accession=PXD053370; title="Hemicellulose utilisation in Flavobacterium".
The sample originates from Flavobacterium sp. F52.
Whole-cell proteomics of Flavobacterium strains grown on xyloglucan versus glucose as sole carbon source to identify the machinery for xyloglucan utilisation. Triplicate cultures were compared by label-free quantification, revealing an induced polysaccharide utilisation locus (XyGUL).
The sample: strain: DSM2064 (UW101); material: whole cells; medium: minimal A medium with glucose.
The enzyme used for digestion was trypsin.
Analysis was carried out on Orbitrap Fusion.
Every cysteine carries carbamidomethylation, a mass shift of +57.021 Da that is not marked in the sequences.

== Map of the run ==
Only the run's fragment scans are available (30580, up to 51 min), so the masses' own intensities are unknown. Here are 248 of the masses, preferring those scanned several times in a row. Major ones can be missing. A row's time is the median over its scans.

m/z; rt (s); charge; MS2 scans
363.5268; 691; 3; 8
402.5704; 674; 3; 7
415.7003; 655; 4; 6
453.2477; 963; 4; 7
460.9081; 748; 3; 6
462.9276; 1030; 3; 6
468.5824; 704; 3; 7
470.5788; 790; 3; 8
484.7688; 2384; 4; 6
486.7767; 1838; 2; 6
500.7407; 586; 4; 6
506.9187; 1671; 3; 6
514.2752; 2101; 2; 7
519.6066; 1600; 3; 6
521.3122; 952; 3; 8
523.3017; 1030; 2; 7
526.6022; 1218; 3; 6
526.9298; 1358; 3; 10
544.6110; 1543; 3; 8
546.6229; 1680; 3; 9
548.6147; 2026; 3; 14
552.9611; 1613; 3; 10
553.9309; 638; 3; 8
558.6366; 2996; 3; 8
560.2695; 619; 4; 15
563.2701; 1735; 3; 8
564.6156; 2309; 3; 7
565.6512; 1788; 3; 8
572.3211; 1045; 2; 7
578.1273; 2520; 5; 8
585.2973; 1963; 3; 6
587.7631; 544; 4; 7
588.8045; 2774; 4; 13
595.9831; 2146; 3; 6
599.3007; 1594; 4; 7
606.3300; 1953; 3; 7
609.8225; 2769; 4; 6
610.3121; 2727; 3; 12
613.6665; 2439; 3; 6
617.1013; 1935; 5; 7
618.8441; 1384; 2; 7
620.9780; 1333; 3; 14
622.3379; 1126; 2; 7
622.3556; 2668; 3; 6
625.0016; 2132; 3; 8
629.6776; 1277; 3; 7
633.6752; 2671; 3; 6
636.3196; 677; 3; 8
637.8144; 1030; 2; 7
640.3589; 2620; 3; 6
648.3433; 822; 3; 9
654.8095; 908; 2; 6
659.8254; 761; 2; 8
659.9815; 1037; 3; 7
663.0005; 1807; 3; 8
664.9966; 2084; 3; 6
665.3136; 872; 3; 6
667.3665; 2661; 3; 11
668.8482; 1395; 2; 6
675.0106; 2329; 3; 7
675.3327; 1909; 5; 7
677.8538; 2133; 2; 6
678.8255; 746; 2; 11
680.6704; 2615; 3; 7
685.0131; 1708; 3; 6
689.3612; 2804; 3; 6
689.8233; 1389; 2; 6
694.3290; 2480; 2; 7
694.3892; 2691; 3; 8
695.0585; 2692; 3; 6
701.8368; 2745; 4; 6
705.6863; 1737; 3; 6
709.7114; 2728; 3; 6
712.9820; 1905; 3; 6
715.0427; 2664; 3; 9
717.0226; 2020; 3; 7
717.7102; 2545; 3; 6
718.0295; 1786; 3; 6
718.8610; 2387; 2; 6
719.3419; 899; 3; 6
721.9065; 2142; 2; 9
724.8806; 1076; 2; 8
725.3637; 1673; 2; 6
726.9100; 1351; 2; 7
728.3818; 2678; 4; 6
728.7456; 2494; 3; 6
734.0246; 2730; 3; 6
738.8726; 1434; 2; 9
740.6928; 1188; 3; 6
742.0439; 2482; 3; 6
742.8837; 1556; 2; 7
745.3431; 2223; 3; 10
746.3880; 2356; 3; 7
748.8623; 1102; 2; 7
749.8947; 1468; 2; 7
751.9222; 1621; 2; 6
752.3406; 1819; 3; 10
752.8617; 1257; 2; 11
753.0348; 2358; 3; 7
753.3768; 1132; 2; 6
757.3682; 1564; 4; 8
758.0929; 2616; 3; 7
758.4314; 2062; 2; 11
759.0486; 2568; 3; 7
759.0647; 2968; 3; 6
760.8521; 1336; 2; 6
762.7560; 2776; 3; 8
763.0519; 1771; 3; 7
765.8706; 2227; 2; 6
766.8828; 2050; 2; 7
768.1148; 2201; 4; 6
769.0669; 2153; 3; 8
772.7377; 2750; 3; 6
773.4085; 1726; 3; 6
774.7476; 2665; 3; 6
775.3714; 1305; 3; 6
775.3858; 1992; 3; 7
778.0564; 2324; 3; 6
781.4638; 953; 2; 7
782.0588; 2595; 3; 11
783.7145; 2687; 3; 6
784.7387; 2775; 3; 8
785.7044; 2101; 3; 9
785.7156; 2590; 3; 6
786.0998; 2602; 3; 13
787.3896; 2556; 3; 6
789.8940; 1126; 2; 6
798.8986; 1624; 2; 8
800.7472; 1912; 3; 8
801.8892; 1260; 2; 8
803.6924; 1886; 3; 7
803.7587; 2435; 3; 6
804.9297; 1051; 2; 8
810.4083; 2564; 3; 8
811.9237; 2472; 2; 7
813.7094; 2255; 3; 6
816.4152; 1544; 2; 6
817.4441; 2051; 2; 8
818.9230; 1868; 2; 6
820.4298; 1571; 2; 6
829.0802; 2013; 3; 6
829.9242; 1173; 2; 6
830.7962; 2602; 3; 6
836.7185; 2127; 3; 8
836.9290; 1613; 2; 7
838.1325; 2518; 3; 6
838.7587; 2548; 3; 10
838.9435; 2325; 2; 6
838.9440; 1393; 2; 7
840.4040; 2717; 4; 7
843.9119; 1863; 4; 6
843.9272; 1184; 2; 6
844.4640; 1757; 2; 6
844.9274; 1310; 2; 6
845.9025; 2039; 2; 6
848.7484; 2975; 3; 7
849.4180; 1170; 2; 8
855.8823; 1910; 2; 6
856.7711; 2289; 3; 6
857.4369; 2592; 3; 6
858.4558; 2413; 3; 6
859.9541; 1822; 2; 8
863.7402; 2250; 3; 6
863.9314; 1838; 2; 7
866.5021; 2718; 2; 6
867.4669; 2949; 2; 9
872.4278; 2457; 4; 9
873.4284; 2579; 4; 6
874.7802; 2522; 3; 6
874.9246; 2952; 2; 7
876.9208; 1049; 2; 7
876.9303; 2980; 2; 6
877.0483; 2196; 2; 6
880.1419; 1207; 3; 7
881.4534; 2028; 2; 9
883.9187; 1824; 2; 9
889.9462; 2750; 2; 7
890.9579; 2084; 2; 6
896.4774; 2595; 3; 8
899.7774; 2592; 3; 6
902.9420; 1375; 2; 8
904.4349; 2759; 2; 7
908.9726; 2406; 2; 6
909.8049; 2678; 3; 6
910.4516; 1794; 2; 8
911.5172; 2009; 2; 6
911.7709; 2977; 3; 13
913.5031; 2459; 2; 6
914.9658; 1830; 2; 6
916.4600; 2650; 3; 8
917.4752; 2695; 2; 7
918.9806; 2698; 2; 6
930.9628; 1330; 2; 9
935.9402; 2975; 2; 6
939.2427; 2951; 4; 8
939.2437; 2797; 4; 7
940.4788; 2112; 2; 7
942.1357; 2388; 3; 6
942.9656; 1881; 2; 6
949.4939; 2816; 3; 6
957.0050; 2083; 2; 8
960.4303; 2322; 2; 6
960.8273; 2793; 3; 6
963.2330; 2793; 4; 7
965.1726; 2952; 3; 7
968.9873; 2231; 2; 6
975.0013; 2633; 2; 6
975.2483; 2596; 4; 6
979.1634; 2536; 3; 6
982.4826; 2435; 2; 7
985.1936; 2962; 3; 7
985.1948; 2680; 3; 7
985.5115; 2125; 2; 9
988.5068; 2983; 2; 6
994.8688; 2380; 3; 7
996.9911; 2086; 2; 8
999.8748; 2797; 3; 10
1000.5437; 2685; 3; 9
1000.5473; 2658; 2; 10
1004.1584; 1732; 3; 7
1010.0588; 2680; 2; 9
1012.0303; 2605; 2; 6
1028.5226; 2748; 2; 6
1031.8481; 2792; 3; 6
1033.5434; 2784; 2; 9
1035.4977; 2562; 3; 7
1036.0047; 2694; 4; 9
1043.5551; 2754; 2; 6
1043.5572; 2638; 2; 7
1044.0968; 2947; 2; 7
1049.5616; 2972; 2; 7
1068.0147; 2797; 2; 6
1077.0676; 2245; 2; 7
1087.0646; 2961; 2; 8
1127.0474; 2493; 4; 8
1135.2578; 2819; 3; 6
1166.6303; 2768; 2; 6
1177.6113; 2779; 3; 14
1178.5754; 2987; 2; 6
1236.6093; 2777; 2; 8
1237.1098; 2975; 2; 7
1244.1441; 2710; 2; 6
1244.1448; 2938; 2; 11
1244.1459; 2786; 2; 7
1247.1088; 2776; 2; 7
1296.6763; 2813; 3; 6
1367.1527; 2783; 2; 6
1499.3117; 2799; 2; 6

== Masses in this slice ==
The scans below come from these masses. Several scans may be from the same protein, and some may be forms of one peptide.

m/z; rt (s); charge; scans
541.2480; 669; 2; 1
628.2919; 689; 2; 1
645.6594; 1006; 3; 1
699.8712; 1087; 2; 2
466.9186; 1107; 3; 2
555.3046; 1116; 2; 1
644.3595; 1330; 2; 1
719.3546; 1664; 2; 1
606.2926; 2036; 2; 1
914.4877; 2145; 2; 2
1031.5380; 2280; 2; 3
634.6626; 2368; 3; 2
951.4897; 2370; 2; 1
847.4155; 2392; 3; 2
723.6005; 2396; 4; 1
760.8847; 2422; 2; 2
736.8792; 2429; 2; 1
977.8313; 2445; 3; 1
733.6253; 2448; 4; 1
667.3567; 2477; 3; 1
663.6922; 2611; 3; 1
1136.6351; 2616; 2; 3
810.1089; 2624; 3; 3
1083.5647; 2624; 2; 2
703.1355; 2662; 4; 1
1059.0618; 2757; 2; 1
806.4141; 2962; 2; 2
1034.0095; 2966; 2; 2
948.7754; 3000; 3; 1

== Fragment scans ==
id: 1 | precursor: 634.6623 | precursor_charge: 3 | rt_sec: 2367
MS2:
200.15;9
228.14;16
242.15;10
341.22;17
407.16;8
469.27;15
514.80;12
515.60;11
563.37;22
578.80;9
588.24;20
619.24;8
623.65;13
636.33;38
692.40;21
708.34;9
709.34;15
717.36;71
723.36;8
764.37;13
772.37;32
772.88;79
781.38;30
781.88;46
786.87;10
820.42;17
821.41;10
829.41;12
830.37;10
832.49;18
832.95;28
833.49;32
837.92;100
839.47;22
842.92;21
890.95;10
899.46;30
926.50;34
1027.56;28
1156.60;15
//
Suggested sequence: NLLQYNETSFEFLKR
Reliability: almost certain
Peak labels: 228.14: b2, 341.22: b3, 469.27: b4, 563.37: y4, 578.80: y9^2, 692.40: y5, 708.34: y11-18^2, 717.36: y11^2, 772.37: y12-18^2, 772.88: y12-17^2, 781.38: y12^2, 781.88: y12^2+i, 829.41: y13-17^2, 837.92: y13^2, 839.47: y6, 926.50: y7, 1027.56: y8, 1156.60: y9

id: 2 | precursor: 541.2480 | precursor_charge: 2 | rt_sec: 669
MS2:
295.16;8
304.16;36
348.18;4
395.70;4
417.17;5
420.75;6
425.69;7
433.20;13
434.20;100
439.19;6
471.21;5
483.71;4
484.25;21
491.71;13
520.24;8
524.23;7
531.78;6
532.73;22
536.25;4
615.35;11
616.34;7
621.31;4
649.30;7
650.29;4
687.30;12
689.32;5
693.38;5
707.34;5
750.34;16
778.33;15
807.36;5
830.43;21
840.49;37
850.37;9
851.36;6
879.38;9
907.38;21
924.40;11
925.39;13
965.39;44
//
Suggested sequence: VDYDREER
Reliability: almost certain
Peak labels: 295.16: y4^2, 304.16: y2, 425.69: y6-17^2, 433.20: y3, 434.20: y6^2, 491.71: y7^2, 532.73: p-17^2, 649.30: b5, 687.30: y5-17, 750.34: a6, 778.33: b6, 850.37: y6-17, 879.38: a7, 907.38: b7, 965.39: y7-17

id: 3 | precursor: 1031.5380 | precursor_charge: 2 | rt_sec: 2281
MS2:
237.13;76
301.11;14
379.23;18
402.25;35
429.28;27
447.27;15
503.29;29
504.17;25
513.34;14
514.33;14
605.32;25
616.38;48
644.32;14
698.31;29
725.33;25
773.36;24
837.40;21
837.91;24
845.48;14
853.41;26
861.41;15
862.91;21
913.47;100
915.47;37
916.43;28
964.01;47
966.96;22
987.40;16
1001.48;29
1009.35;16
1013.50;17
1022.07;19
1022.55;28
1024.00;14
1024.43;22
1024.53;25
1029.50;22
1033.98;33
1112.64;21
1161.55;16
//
Suggested sequence: HVPLMEENPSQAILTNIR
Reliability: highly likely
Peak labels: 237.13: b2, 402.25: y3, 447.27: b4, 503.29: y4, 504.17: int(MEEN), 616.38: y5, 913.47: y16^2, 1022.55: p-18^2, 1112.64: y10

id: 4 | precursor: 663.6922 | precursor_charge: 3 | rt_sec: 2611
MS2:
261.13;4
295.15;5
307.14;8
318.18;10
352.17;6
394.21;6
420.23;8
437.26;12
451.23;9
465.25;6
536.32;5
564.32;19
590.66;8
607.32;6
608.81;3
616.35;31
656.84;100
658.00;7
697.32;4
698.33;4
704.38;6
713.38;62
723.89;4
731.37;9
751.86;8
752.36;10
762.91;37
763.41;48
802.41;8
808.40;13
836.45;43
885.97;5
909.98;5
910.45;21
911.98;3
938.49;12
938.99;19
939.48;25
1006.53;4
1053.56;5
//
Suggested sequence: LGFFVLPYIHADPVLCK
Reliability: almost certain
Peak labels: 295.15: int(FF), 307.14: y2, 318.18: b3, 394.21: int(FFV), 420.23: y3, 437.26: a4, 451.23: int(GFFV), 465.25: b4, 536.32: a5, 564.32: b5, 616.35: y5, 656.84: y11^2, 697.32: int(PYIHAD), 704.38: y12-18^2, 713.38: y12^2, 731.37: y6, 762.91: y13^2, 763.41: y13^2+i, 802.41: y7, 836.45: y14^2, 909.98: y15^2, 938.49: y16^2, 938.99: y16^2+i, 939.48: y8

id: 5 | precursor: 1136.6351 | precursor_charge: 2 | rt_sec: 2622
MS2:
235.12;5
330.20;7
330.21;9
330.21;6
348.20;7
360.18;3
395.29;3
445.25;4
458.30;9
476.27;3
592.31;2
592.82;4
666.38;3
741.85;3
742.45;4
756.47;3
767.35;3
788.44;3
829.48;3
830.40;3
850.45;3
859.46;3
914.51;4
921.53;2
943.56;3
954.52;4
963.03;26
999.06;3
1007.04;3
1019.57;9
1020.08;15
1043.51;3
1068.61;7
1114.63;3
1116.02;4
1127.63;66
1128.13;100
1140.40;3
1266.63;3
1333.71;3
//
Suggested sequence: HPLPPLVSVENFISAGGVPTLK
Reliability: highly likely
Peak labels: 235.12: b2, 330.20: b3-18, 348.20: b3, 445.25: b4, 458.30: y4, 742.45: y8, 829.48: y9, 914.51: y18^2, 954.52: y19-17^2, 963.03: y19^2, 1007.04: b20^2, 1019.57: y20^2, 1020.08: y20^2+i, 1127.63: p-18^2, 1128.13: p-17^2

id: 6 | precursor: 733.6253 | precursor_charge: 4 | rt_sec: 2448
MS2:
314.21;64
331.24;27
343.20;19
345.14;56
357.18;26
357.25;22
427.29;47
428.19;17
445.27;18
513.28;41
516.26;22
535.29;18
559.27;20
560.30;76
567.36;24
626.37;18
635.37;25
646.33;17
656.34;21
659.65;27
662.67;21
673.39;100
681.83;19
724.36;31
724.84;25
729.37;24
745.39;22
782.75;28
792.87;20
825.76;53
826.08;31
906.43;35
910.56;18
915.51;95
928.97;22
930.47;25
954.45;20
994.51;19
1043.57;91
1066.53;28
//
Suggested sequence: TENIEILMNHDTLEVLGDNNVVHAIK
Reliability: about even
Peak labels: 314.21: y3-17, 331.24: y3, 345.14: b3, 567.36: y5, 729.37: p-17^4, 928.97: y17-17^2, 994.51: y18^2

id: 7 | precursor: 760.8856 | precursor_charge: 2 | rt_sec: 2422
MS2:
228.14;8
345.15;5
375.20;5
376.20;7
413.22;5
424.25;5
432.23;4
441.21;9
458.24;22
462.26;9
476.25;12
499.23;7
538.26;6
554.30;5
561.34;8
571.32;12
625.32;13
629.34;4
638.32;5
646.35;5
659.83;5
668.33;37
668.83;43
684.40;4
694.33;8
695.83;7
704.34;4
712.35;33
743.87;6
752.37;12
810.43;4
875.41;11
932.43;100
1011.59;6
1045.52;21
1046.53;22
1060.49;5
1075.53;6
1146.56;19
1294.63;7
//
Suggested sequence: LNFTLGYSYLDSK
Reliability: almost certain
Peak labels: 228.14: b2, 375.20: b3, 458.24: b4-18, 462.26: y4, 476.25: b4, 571.32: b5-18, 625.32: y5, 629.34: b6-17, 638.32: y11-18^2, 646.35: b6, 694.33: y6-18, 695.83: y12-17^2, 704.34: y12^2, 712.35: y6, 752.37: p-17^2, 875.41: y7, 932.43: y8, 1045.52: y9, 1046.53: y9+i, 1146.56: y10

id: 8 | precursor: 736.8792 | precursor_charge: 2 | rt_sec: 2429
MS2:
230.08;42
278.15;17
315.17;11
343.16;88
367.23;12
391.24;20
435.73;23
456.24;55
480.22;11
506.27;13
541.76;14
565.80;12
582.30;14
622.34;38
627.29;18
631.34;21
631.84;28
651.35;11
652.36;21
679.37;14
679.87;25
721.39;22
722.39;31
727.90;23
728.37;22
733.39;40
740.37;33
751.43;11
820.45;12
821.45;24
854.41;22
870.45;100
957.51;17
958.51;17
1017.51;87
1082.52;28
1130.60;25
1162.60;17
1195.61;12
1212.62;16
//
Suggested sequence: DNLLFHNIDLMK
Reliability: almost certain
From: Arginine decarboxylase (speA, A0AAC9D535, Flavobacterium anhuiense)
Peak labels: 230.08: b2, 278.15: y2, 315.17: a3, 343.16: b3, 391.24: y3, 435.73: y7^2, 456.24: b4, 480.22: int(HNID), 506.27: y4, 541.76: b9^2, 565.80: y9^2, 622.34: y10^2, 679.37: y11^2, 728.37: p-17^2, 733.39: y6, 740.37: b6, 854.41: b7, 870.45: y7, 1017.51: y8, 1082.52: b9, 1130.60: y9, 1195.61: b10

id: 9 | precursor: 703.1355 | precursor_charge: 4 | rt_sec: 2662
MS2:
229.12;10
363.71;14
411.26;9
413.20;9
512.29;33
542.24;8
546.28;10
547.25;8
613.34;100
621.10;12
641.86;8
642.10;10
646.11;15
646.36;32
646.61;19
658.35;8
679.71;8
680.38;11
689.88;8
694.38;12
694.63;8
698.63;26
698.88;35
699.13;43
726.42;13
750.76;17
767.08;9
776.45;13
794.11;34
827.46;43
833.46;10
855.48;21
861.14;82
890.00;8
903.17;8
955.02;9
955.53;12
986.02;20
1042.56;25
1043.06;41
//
Suggested sequence: DLTTETIKEIDAERLLELITTHVR
Reliability: highly likely
Peak labels: 363.71: y6^2, 413.20: b4-18, 512.29: y4, 542.24: b5-18, 613.34: y5, 646.11: y22^4, 646.36: y22^4+i, 646.61: y22^4+2i, 698.63: p-18^4, 698.88: p-17^4, 699.13: p-17^4+i, 726.42: y6, 750.76: y19^3, 827.46: y21^3, 833.46: y14^2, 861.14: y22^3, 890.00: y15^2, 986.02: b17^2, 1042.56: b18^2, 1043.06: b18^2+i

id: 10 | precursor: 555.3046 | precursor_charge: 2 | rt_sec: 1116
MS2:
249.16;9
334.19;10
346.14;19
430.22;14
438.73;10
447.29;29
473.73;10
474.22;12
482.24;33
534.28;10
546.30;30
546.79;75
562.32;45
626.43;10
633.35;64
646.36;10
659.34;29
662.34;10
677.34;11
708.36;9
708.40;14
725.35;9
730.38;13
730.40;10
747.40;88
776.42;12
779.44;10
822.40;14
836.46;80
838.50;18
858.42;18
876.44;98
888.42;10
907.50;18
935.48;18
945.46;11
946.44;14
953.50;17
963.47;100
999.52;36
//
Suggested sequence: RSTISNYLR
Reliability: almost certain
Peak labels: 546.30: p-18^2, 546.79: p-17^2, 659.34: b6, 822.40: b7, 907.50: a8, 935.48: b8, 953.50: y8

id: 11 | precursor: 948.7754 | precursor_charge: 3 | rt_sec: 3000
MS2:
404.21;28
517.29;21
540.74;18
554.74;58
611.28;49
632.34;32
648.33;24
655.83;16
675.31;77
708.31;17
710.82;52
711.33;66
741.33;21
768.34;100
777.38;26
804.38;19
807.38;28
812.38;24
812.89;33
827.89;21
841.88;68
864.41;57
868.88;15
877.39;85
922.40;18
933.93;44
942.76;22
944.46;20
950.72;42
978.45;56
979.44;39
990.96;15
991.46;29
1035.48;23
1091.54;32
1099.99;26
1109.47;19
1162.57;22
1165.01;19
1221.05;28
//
Suggested sequence: NHPEMVVDGEIQADFALNSEMLQEK
Reliability: almost certain
Peak labels: 404.21: y3, 517.29: y4, 554.74: b10^2, 611.28: b11^2, 648.33: y5, 675.31: b12^2, 708.31: b6, 710.82: b13^2, 711.33: b13^2+i, 768.34: b14^2, 777.38: y6, 807.38: b7, 812.38: y14^2, 812.89: y14^2+i, 841.88: b15^2, 864.41: y7, 868.88: b16-17^2, 877.39: b16^2, 922.40: b8, 933.93: b17^2, 942.76: p-18^3, 978.45: y8, 990.96: b18^2, 991.46: b18^2+i, 1091.54: y9, 1162.57: y10, 1221.05: b22^2

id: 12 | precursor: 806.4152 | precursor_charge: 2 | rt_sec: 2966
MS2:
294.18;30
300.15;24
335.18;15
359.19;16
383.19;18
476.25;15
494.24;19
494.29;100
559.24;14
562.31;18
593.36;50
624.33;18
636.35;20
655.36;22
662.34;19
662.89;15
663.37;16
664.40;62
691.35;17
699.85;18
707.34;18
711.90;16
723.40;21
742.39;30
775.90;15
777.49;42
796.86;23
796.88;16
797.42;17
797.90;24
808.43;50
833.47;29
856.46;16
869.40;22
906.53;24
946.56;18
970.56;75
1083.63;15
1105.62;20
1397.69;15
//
Suggested sequence: TINDDFELAVSLKF
Reliability: almost certain
Peak labels: 294.18: y2, 494.29: y4, 559.24: b5, 593.36: y5, 664.40: y6, 777.49: y7, 797.42: p-18^2, 797.90: p-17^2, 906.53: y8, 1397.69: y12

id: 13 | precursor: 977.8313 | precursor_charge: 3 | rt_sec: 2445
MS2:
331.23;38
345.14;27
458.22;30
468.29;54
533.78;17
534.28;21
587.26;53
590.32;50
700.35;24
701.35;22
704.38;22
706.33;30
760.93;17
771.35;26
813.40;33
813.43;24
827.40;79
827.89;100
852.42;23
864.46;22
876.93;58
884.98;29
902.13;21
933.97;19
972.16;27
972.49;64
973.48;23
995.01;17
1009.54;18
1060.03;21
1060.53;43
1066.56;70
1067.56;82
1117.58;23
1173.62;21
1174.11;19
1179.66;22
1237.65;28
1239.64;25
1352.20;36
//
Suggested sequence: TENIEILMNHDTLEVLGDNNVVHAIK
Reliability: almost certain
Peak labels: 331.23: y3, 345.14: b3, 458.22: b4, 468.29: y4, 533.78: y10^2, 534.28: y10^2+i, 587.26: b5, 590.32: y11^2, 700.35: b6, 704.38: y13^2, 706.33: b12^2, 760.93: y14^2, 813.43: b7, 827.40: b14^2, 827.89: b14^2+i, 876.93: b15^2, 972.16: p-17^3, 972.49: p-17^3+i, 1009.54: y9, 1060.03: y19^2, 1060.53: y19^2+i, 1066.56: y10, 1067.56: y10+i, 1179.66: y11, 1237.65: y22^2

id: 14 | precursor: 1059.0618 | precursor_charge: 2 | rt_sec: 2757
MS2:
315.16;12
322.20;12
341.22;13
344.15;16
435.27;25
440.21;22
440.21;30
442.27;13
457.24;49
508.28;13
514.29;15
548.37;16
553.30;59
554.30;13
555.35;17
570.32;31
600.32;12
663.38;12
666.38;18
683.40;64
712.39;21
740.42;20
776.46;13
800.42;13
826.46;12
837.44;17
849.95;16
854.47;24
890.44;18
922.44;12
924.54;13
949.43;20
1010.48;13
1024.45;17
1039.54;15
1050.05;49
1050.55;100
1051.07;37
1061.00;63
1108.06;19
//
Suggested sequence: QSQILLGNGSDEVLDLLFR
Reliability: almost certain
From: Histidinol-phosphate aminotransferase (hisC, A0ABY0LNH6, Flavobacterium anhuiense)
Peak labels: 344.15: b3, 435.27: y3, 440.21: b4-17, 442.27: int(SQIL), 457.24: b4, 553.30: b5-17, 570.32: b5, 663.38: y5, 666.38: b6-17, 683.40: b6, 740.42: b7, 776.46: y6, 837.44: b8-17, 854.47: b8, 1050.05: p-18^2, 1050.55: p-17^2

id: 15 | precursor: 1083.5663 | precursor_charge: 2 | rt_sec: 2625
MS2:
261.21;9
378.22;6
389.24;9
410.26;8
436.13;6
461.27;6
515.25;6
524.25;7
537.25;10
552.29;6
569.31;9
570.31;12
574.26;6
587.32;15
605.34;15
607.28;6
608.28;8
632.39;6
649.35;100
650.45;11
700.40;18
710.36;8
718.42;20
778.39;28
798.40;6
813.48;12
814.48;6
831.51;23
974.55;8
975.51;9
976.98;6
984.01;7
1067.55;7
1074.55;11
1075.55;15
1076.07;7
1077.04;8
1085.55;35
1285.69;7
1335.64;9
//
Suggested sequence: SIFGSILLSNNELEPYEIK
Reliability: highly likely
Peak labels: 389.24: y3, 552.29: y4, 587.32: b6-18, 649.35: y5, 700.40: b7-18, 718.42: b7, 778.39: y6, 813.48: b8-18, 831.51: b8, 1074.55: p-18^2, 1335.64: y11

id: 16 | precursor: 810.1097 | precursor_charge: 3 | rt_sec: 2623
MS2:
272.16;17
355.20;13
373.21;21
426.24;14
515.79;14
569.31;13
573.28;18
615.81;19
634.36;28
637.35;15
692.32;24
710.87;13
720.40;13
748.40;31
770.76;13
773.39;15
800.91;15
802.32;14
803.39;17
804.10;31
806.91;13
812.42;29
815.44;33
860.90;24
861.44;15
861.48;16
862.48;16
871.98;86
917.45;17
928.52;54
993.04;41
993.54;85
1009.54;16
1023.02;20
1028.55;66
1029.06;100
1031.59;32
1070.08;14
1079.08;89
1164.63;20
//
Suggested sequence: TGLTAEIIEVQGIKELAELGTDK
Reliability: highly likely
Peak labels: 272.16: b3, 355.20: b4-18, 373.21: b4, 426.24: b5-18, 637.35: y12^2, 804.10: p-18^3, 815.44: y15^2, 871.98: y16^2, 928.52: y17^2, 993.04: y18^2, 993.54: y18^2+i, 1028.55: y19^2, 1029.06: y19^2+i, 1070.08: y20-18^2, 1079.08: y20^2

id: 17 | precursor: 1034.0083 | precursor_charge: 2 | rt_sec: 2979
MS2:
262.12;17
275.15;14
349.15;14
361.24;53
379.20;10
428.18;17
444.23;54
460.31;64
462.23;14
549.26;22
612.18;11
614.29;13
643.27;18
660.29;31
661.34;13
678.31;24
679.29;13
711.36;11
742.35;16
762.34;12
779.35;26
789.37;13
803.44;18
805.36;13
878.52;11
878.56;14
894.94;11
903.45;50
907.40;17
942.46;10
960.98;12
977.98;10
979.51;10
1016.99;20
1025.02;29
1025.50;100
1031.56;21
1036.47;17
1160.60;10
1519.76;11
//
Suggested sequence: NFSLSETQEDLDEVVITK
Reliability: almost certain
Peak labels: 262.12: b2, 349.15: b3, 361.24: y3, 444.23: b4-18, 460.31: y4, 462.23: b4, 549.26: b5, 660.29: b6-18, 678.31: b6, 779.35: b7, 803.44: y7, 894.94: y16-17^2, 903.45: y16^2, 907.40: b8, 1025.50: p-17^2, 1031.56: y9, 1160.60: y10

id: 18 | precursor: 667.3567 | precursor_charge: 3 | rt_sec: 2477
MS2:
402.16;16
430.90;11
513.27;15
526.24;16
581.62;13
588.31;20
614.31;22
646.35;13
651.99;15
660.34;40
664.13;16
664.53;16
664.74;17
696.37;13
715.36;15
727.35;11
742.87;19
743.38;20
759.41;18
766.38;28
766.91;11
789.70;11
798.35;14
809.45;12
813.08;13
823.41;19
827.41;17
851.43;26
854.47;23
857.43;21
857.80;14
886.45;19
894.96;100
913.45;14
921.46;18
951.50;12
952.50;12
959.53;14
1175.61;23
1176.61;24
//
Suggested sequence: no confident match

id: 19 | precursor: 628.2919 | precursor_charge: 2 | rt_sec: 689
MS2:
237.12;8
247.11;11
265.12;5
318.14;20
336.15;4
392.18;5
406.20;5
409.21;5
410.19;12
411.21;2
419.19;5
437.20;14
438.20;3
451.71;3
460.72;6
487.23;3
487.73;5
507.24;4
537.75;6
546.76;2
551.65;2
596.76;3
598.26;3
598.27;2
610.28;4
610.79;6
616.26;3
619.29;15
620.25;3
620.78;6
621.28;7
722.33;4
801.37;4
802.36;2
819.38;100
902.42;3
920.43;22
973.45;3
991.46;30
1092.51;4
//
Suggested sequence: YTATPTNTSDGK
Reliability: almost certain
Peak labels: 237.12: a2, 247.11: b2-18, 265.12: b2, 318.14: b3-18, 336.15: b3, 406.20: y4, 409.21: a4, 410.19: y8^2, 419.19: b4-18, 437.20: b4, 451.71: y9-18^2, 460.72: y9^2, 487.23: y10-18^2, 487.73: y10-17^2, 507.24: y5, 537.75: y11-18^2, 546.76: y11^2, 616.26: int(PTNTSD), 619.29: p-18^2, 621.28: y6, 722.33: y7, 801.37: y8-18, 802.36: y8-17, 819.38: y8, 902.42: y9-18, 920.43: y9, 973.45: y10-18, 991.46: y10, 1092.51: y11

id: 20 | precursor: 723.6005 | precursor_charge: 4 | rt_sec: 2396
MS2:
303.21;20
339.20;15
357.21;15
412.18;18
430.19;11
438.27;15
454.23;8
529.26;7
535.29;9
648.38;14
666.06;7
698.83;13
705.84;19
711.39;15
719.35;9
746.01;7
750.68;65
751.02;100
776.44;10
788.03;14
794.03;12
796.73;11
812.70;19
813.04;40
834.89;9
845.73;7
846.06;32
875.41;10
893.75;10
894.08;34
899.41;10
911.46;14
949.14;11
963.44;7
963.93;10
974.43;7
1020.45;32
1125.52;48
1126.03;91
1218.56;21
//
Suggested sequence: VIGSVGEPINEEAWHWFNDHVGDKR
Reliability: highly likely
From: Acetate--CoA ligase (acsA, A0AAC9GJP7, Flavobacterium anhuiense)
Peak labels: 303.21: y2, 339.20: b4-18, 357.21: b4, 438.27: b5-18, 454.23: int(EPIN), 698.83: y24^4, 705.84: y11^2, 711.39: y6, 719.35: p-17^4, 750.68: y18^3, 751.02: y18^3+i, 812.70: y20^3, 813.04: y20^3+i, 845.73: y21^3, 893.75: y23^3, 963.44: y15^2, 963.93: y15^2+i, 1020.45: y16^2, 1125.52: y18^2, 1126.03: y18^2+i, 1218.56: y20^2

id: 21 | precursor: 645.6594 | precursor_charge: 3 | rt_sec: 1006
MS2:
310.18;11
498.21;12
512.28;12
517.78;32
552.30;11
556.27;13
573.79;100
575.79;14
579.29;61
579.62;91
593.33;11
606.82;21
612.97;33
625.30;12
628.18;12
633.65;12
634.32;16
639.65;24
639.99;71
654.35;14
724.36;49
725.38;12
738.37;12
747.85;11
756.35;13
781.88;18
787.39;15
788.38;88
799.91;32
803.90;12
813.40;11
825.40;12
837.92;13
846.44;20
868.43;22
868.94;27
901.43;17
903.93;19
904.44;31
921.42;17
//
Suggested sequence: KAEELTDNPEQKELYK
Reliability: highly likely
Peak labels: 310.18: y2, 517.78: y8^2, 552.30: y4, 639.65: p-18^3, 639.99: p-17^3, 654.35: b6-18, 725.38: int(PEQKEL), 747.85: b13-18^2, 787.39: b7, 803.90: y13^2, 813.40: b14^2, 868.43: y14^2, 868.94: y14^2+i, 901.43: b8, 903.93: y15^2, 904.44: y15^2+i

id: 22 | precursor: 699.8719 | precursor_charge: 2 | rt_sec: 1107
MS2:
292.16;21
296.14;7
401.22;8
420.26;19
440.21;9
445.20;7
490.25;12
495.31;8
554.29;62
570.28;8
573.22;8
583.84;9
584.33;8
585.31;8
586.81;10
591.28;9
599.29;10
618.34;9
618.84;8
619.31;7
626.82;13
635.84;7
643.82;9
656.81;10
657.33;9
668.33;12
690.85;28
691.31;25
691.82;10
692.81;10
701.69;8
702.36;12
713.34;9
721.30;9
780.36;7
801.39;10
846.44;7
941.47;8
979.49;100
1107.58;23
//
Suggested sequence: YKKPCEVSFIK
Reliability: almost certain
From: Hypoxanthine phosphoribosyltransferase (NU08_3144, A0A444VWI0, Flavobacterium anhuiense)
Peak labels: 292.16: b2, 420.26: b3, 490.25: y8^2, 554.29: y9^2, 570.28: b9^2, 618.34: y10^2, 626.82: b10^2, 979.49: y8, 1107.58: y9

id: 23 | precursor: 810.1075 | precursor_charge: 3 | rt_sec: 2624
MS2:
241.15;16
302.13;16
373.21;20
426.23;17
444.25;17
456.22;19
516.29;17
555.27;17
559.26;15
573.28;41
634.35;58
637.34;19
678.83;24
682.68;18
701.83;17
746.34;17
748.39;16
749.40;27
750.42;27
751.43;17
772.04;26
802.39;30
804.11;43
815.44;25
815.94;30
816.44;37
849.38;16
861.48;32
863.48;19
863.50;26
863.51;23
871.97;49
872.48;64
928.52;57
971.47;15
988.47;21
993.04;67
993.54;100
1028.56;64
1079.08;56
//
The same precursor as scan 16 and at about the same time. Recurring here: scan 16's b4, y12^2, y15^2, y16^2, y17^2, y18^2, y19^2 and y20^2.
Suggested sequence: TGLTAEIIEVQGIKELAELGTDK
Reliability: highly likely
Peak labels: 302.13: int(TAE), 373.21: b4, 426.23: b5-18, 444.25: b5, 555.27: b6-18, 573.28: b6, 637.34: y12^2, 804.11: p-18^3, 815.44: y15^2, 815.94: y15^2+i, 816.44: y15^2+2i, 871.97: y16^2, 872.48: y16^2+i, 928.52: y17^2, 993.04: y18^2, 993.54: y18^2+i, 1028.56: y19^2, 1079.08: y20^2
Further peaks fit a co-eluting peptide: NKTELDTWIETSFLNPYNIK (3+), giving 634.35: y5, 802.39: b7, 861.48: y7, 988.47: b8

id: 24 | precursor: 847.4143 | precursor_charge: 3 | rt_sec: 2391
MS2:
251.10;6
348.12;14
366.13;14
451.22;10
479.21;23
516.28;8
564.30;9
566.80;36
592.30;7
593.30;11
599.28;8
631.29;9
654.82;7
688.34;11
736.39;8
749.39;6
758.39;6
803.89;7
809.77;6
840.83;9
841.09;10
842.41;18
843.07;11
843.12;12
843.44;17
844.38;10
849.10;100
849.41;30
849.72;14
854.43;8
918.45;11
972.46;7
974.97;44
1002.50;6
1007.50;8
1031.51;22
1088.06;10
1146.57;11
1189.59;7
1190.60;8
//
Suggested sequence: YSDLINQTYYFPQEEFKLNK
Reliability: highly likely
From: Arginine decarboxylase (speA, A0AAC9D535, Flavobacterium anhuiense)
Peak labels: 251.10: b2, 348.12: b3-18, 366.13: b3, 451.22: a4, 479.21: b4, 566.80: y9^2, 974.97: y15^2, 1031.51: y16^2, 1088.06: y17^2

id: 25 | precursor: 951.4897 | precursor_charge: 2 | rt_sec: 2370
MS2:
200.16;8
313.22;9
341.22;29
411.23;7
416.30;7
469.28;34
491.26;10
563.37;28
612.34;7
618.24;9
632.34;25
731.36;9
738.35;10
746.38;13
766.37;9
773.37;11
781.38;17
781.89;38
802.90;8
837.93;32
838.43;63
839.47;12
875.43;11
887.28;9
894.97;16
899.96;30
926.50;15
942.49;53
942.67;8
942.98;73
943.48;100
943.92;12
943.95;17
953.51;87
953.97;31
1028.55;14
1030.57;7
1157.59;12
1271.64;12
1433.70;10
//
Same neutral mass as scan 1, in a different charge state and at about the same time. The peaks in common include scan 1's b3, b4, y4, y6, y7, y12^2 and y13^2.
Suggested sequence: NLLQYNETSFEFLKR
Reliability: almost certain
Peak labels: 313.22: a3, 341.22: b3, 416.30: y3, 469.28: b4, 563.37: y4, 632.34: b5, 746.38: b6, 781.38: y12^2, 837.93: y13^2, 838.43: y13^2+i, 839.47: y6, 875.43: b7, 926.50: y7, 942.49: p-18^2, 942.98: p-17^2, 943.48: p-17^2+i, 1433.70: y11

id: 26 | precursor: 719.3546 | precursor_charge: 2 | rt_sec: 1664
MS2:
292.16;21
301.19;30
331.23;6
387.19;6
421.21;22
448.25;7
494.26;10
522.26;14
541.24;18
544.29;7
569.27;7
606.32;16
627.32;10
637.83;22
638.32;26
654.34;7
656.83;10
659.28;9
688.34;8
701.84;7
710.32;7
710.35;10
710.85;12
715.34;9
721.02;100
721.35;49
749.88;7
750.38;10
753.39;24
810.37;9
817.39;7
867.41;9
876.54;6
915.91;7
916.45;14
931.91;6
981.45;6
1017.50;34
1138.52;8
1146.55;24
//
Suggested sequence: YKETYFSAFPGK
Reliability: almost certain
From: Acetate--CoA ligase (acsA, A0AAC9GJP7, Flavobacterium anhuiense)
Peak labels: 292.16: b2, 301.19: y3, 421.21: b3, 448.25: y4, 494.26: a4, 522.26: b4, 569.27: b9^2, 606.32: y6, 637.83: y11^2, 638.32: y11^2+i, 710.35: p-18^2, 710.85: p-17^2, 753.39: y7, 916.45: y8, 1017.50: y9, 1146.55: y10

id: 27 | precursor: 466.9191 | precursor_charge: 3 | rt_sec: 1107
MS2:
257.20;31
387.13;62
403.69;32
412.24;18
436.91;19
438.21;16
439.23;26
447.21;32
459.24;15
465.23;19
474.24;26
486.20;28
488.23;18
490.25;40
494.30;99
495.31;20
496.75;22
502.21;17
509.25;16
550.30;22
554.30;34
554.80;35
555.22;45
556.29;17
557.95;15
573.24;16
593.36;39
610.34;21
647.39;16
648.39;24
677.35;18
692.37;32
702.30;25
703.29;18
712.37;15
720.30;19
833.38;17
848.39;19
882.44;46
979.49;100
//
Same neutral mass as scan 22, at another charge and at about the same time. Shared peaks include that scan's y8, y8^2 and y9^2.
Suggested sequence: YKKPCEVSFIK
Reliability: almost certain
From: Hypoxanthine phosphoribosyltransferase (NU08_3144, A0A444VWI0, Flavobacterium anhuiense)
Peak labels: 387.13: int(PCE), 403.69: b6^2, 488.23: b8-17^2, 490.25: y8^2, 494.30: y4, 496.75: b8^2, 554.30: y9^2, 554.80: y9^2+i, 593.36: y5, 677.35: b5, 720.30: int(PCEVSF), 882.44: y7, 979.49: y8

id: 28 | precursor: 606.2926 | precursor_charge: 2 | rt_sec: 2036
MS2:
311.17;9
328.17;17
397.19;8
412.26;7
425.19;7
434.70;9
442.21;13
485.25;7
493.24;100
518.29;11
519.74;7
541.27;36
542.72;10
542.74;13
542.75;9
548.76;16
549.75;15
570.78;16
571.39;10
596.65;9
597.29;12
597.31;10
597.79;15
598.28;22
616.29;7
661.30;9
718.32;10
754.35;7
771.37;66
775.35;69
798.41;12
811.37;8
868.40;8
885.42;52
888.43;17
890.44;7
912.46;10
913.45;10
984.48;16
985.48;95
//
Suggested sequence: APMNALEFYR
Reliability: highly likely
Peak labels: 485.25: y3, 570.78: y9^2, 597.29: p-18^2, 597.79: p-17^2, 798.41: y6, 912.46: y7, 913.45: y7+i

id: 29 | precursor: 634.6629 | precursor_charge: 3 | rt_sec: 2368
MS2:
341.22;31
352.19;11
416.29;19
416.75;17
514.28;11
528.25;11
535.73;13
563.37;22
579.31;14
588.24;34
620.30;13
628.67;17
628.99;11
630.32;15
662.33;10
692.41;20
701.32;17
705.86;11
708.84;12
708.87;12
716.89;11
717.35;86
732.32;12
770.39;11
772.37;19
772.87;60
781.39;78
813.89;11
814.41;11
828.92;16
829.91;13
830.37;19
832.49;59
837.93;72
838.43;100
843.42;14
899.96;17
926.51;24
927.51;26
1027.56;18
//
Same precursor as scan 1 and at about the same time. Shared peaks include that scan's b3, y4, y5, y7, y8, y11^2, y12^2 and y13^2.
Suggested sequence: NLLQYNETSFEFLKR
Reliability: almost certain
Peak labels: 341.22: b3, 416.29: y3, 514.28: y8^2, 563.37: y4, 628.67: p-18^3, 628.99: p-17^3, 692.41: y5, 708.84: y11-17^2, 717.35: y11^2, 772.37: y12-18^2, 772.87: y12-17^2, 781.39: y12^2, 828.92: y13-18^2, 837.93: y13^2, 838.43: y13^2+i, 926.51: y7, 927.51: y7+i, 1027.56: y8

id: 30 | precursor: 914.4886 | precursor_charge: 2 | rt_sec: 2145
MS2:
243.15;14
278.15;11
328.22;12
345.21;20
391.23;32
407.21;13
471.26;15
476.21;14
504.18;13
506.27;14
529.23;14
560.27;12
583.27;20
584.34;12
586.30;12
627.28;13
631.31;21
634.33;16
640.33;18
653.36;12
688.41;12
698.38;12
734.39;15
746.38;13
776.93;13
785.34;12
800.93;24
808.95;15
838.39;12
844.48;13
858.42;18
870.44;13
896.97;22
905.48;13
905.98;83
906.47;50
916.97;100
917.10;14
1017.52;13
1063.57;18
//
Against scan 8, this peptide measures about 355.22 Da heavier. The peaks in common include that scan's y2, y3, y4, y7 and y8. Moved by the same mass: that scan's b3 to 698.38 (b6 here).
Suggested sequence: LNKDNLLFHNIDLMK
Reliability: almost certain
From: Arginine decarboxylase (speA, A0AAC9D535, Flavobacterium anhuiense)
Peak labels: 278.15: y2, 391.23: y3, 471.26: b4, 506.27: y4, 653.36: b11-17^2, 698.38: b6, 800.93: y13^2, 870.44: y7, 905.48: p-18^2, 905.98: p-17^2, 1017.52: y8

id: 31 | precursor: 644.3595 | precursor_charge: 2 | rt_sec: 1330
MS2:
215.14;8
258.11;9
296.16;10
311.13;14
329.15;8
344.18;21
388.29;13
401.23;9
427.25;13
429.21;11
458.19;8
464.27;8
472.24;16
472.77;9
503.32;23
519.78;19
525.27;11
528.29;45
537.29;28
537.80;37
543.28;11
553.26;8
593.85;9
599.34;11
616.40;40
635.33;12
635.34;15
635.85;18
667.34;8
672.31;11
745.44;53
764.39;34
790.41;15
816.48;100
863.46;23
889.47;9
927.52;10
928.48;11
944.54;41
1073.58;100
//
Suggested sequence: TIEQAEIDKLK
Reliability: almost certain
Peak labels: 215.14: b2, 311.13: int(EQA-18), 329.15: int(EQA), 344.18: b3, 388.29: y3, 472.24: b4, 472.77: y8^2, 503.32: y4, 525.27: b5-18, 528.29: y9-18^2, 537.29: y9^2, 537.80: y9^2+i, 543.28: b5, 616.40: y5, 635.85: p-17^2, 672.31: b6, 745.44: y6, 816.48: y7, 927.52: y8-17, 944.54: y8, 1073.58: y9

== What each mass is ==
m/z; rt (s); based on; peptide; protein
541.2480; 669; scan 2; VDYDREER; -
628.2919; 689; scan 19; YTATPTNTSDGK; -
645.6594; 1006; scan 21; KAEELTDNPEQKELYK; -
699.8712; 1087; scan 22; YKKPCEVSFIK; Hypoxanthine phosphoribosyltransferase (A0A444VWI0)
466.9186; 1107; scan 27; YKKPCEVSFIK; Hypoxanthine phosphoribosyltransferase (A0A444VWI0)
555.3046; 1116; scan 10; RSTISNYLR; -
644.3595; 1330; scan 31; TIEQAEIDKLK; -
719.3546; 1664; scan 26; YKETYFSAFPGK; acsA
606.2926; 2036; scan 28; APMNALEFYR; -
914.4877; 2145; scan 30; LNKDNLLFHNIDLMK; speA
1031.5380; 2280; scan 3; HVPLMEENPSQAILTNIR; -
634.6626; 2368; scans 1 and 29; NLLQYNETSFEFLKR; -
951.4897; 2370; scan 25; NLLQYNETSFEFLKR; -
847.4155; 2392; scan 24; YSDLINQTYYFPQEEFKLNK; speA
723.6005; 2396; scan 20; VIGSVGEPINEEAWHWFNDHVGDKR; acsA
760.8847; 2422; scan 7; LNFTLGYSYLDSK; -
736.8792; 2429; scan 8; DNLLFHNIDLMK; speA
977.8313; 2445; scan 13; TENIEILMNHDTLEVLGDNNVVHAIK; -
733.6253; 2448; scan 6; TENIEILMNHDTLEVLGDNNVVHAIK (uncertain); -
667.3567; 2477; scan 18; unlabelled; -
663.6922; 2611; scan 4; LGFFVLPYIHADPVLCK; -
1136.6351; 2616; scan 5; HPLPPLVSVENFISAGGVPTLK; -
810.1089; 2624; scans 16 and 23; TGLTAEIIEVQGIKELAELGTDK; -
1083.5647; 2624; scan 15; SIFGSILLSNNELEPYEIK; -
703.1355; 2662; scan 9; DLTTETIKEIDAERLLELITTHVR; -
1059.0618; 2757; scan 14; QSQILLGNGSDEVLDLLFR; hisC
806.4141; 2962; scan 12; TINDDFELAVSLKF; -
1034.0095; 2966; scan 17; NFSLSETQEDLDEVVITK; -
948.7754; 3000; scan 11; NHPEMVVDGEIQADFALNSEMLQEK; -

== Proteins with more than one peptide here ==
- Scans 8, 24 and 30: 3 peptides of Arginine decarboxylase (speA, A0AAC9D535, Flavobacterium anhuiense). These scans cover residues 5-36 of its 467 residues.
- Scans 20 and 26: 2 peptides of Acetate--CoA ligase (acsA, A0AAC9GJP7, Flavobacterium anhuiense). These scans cover residues 368-392 and 471-482 of its 636 residues.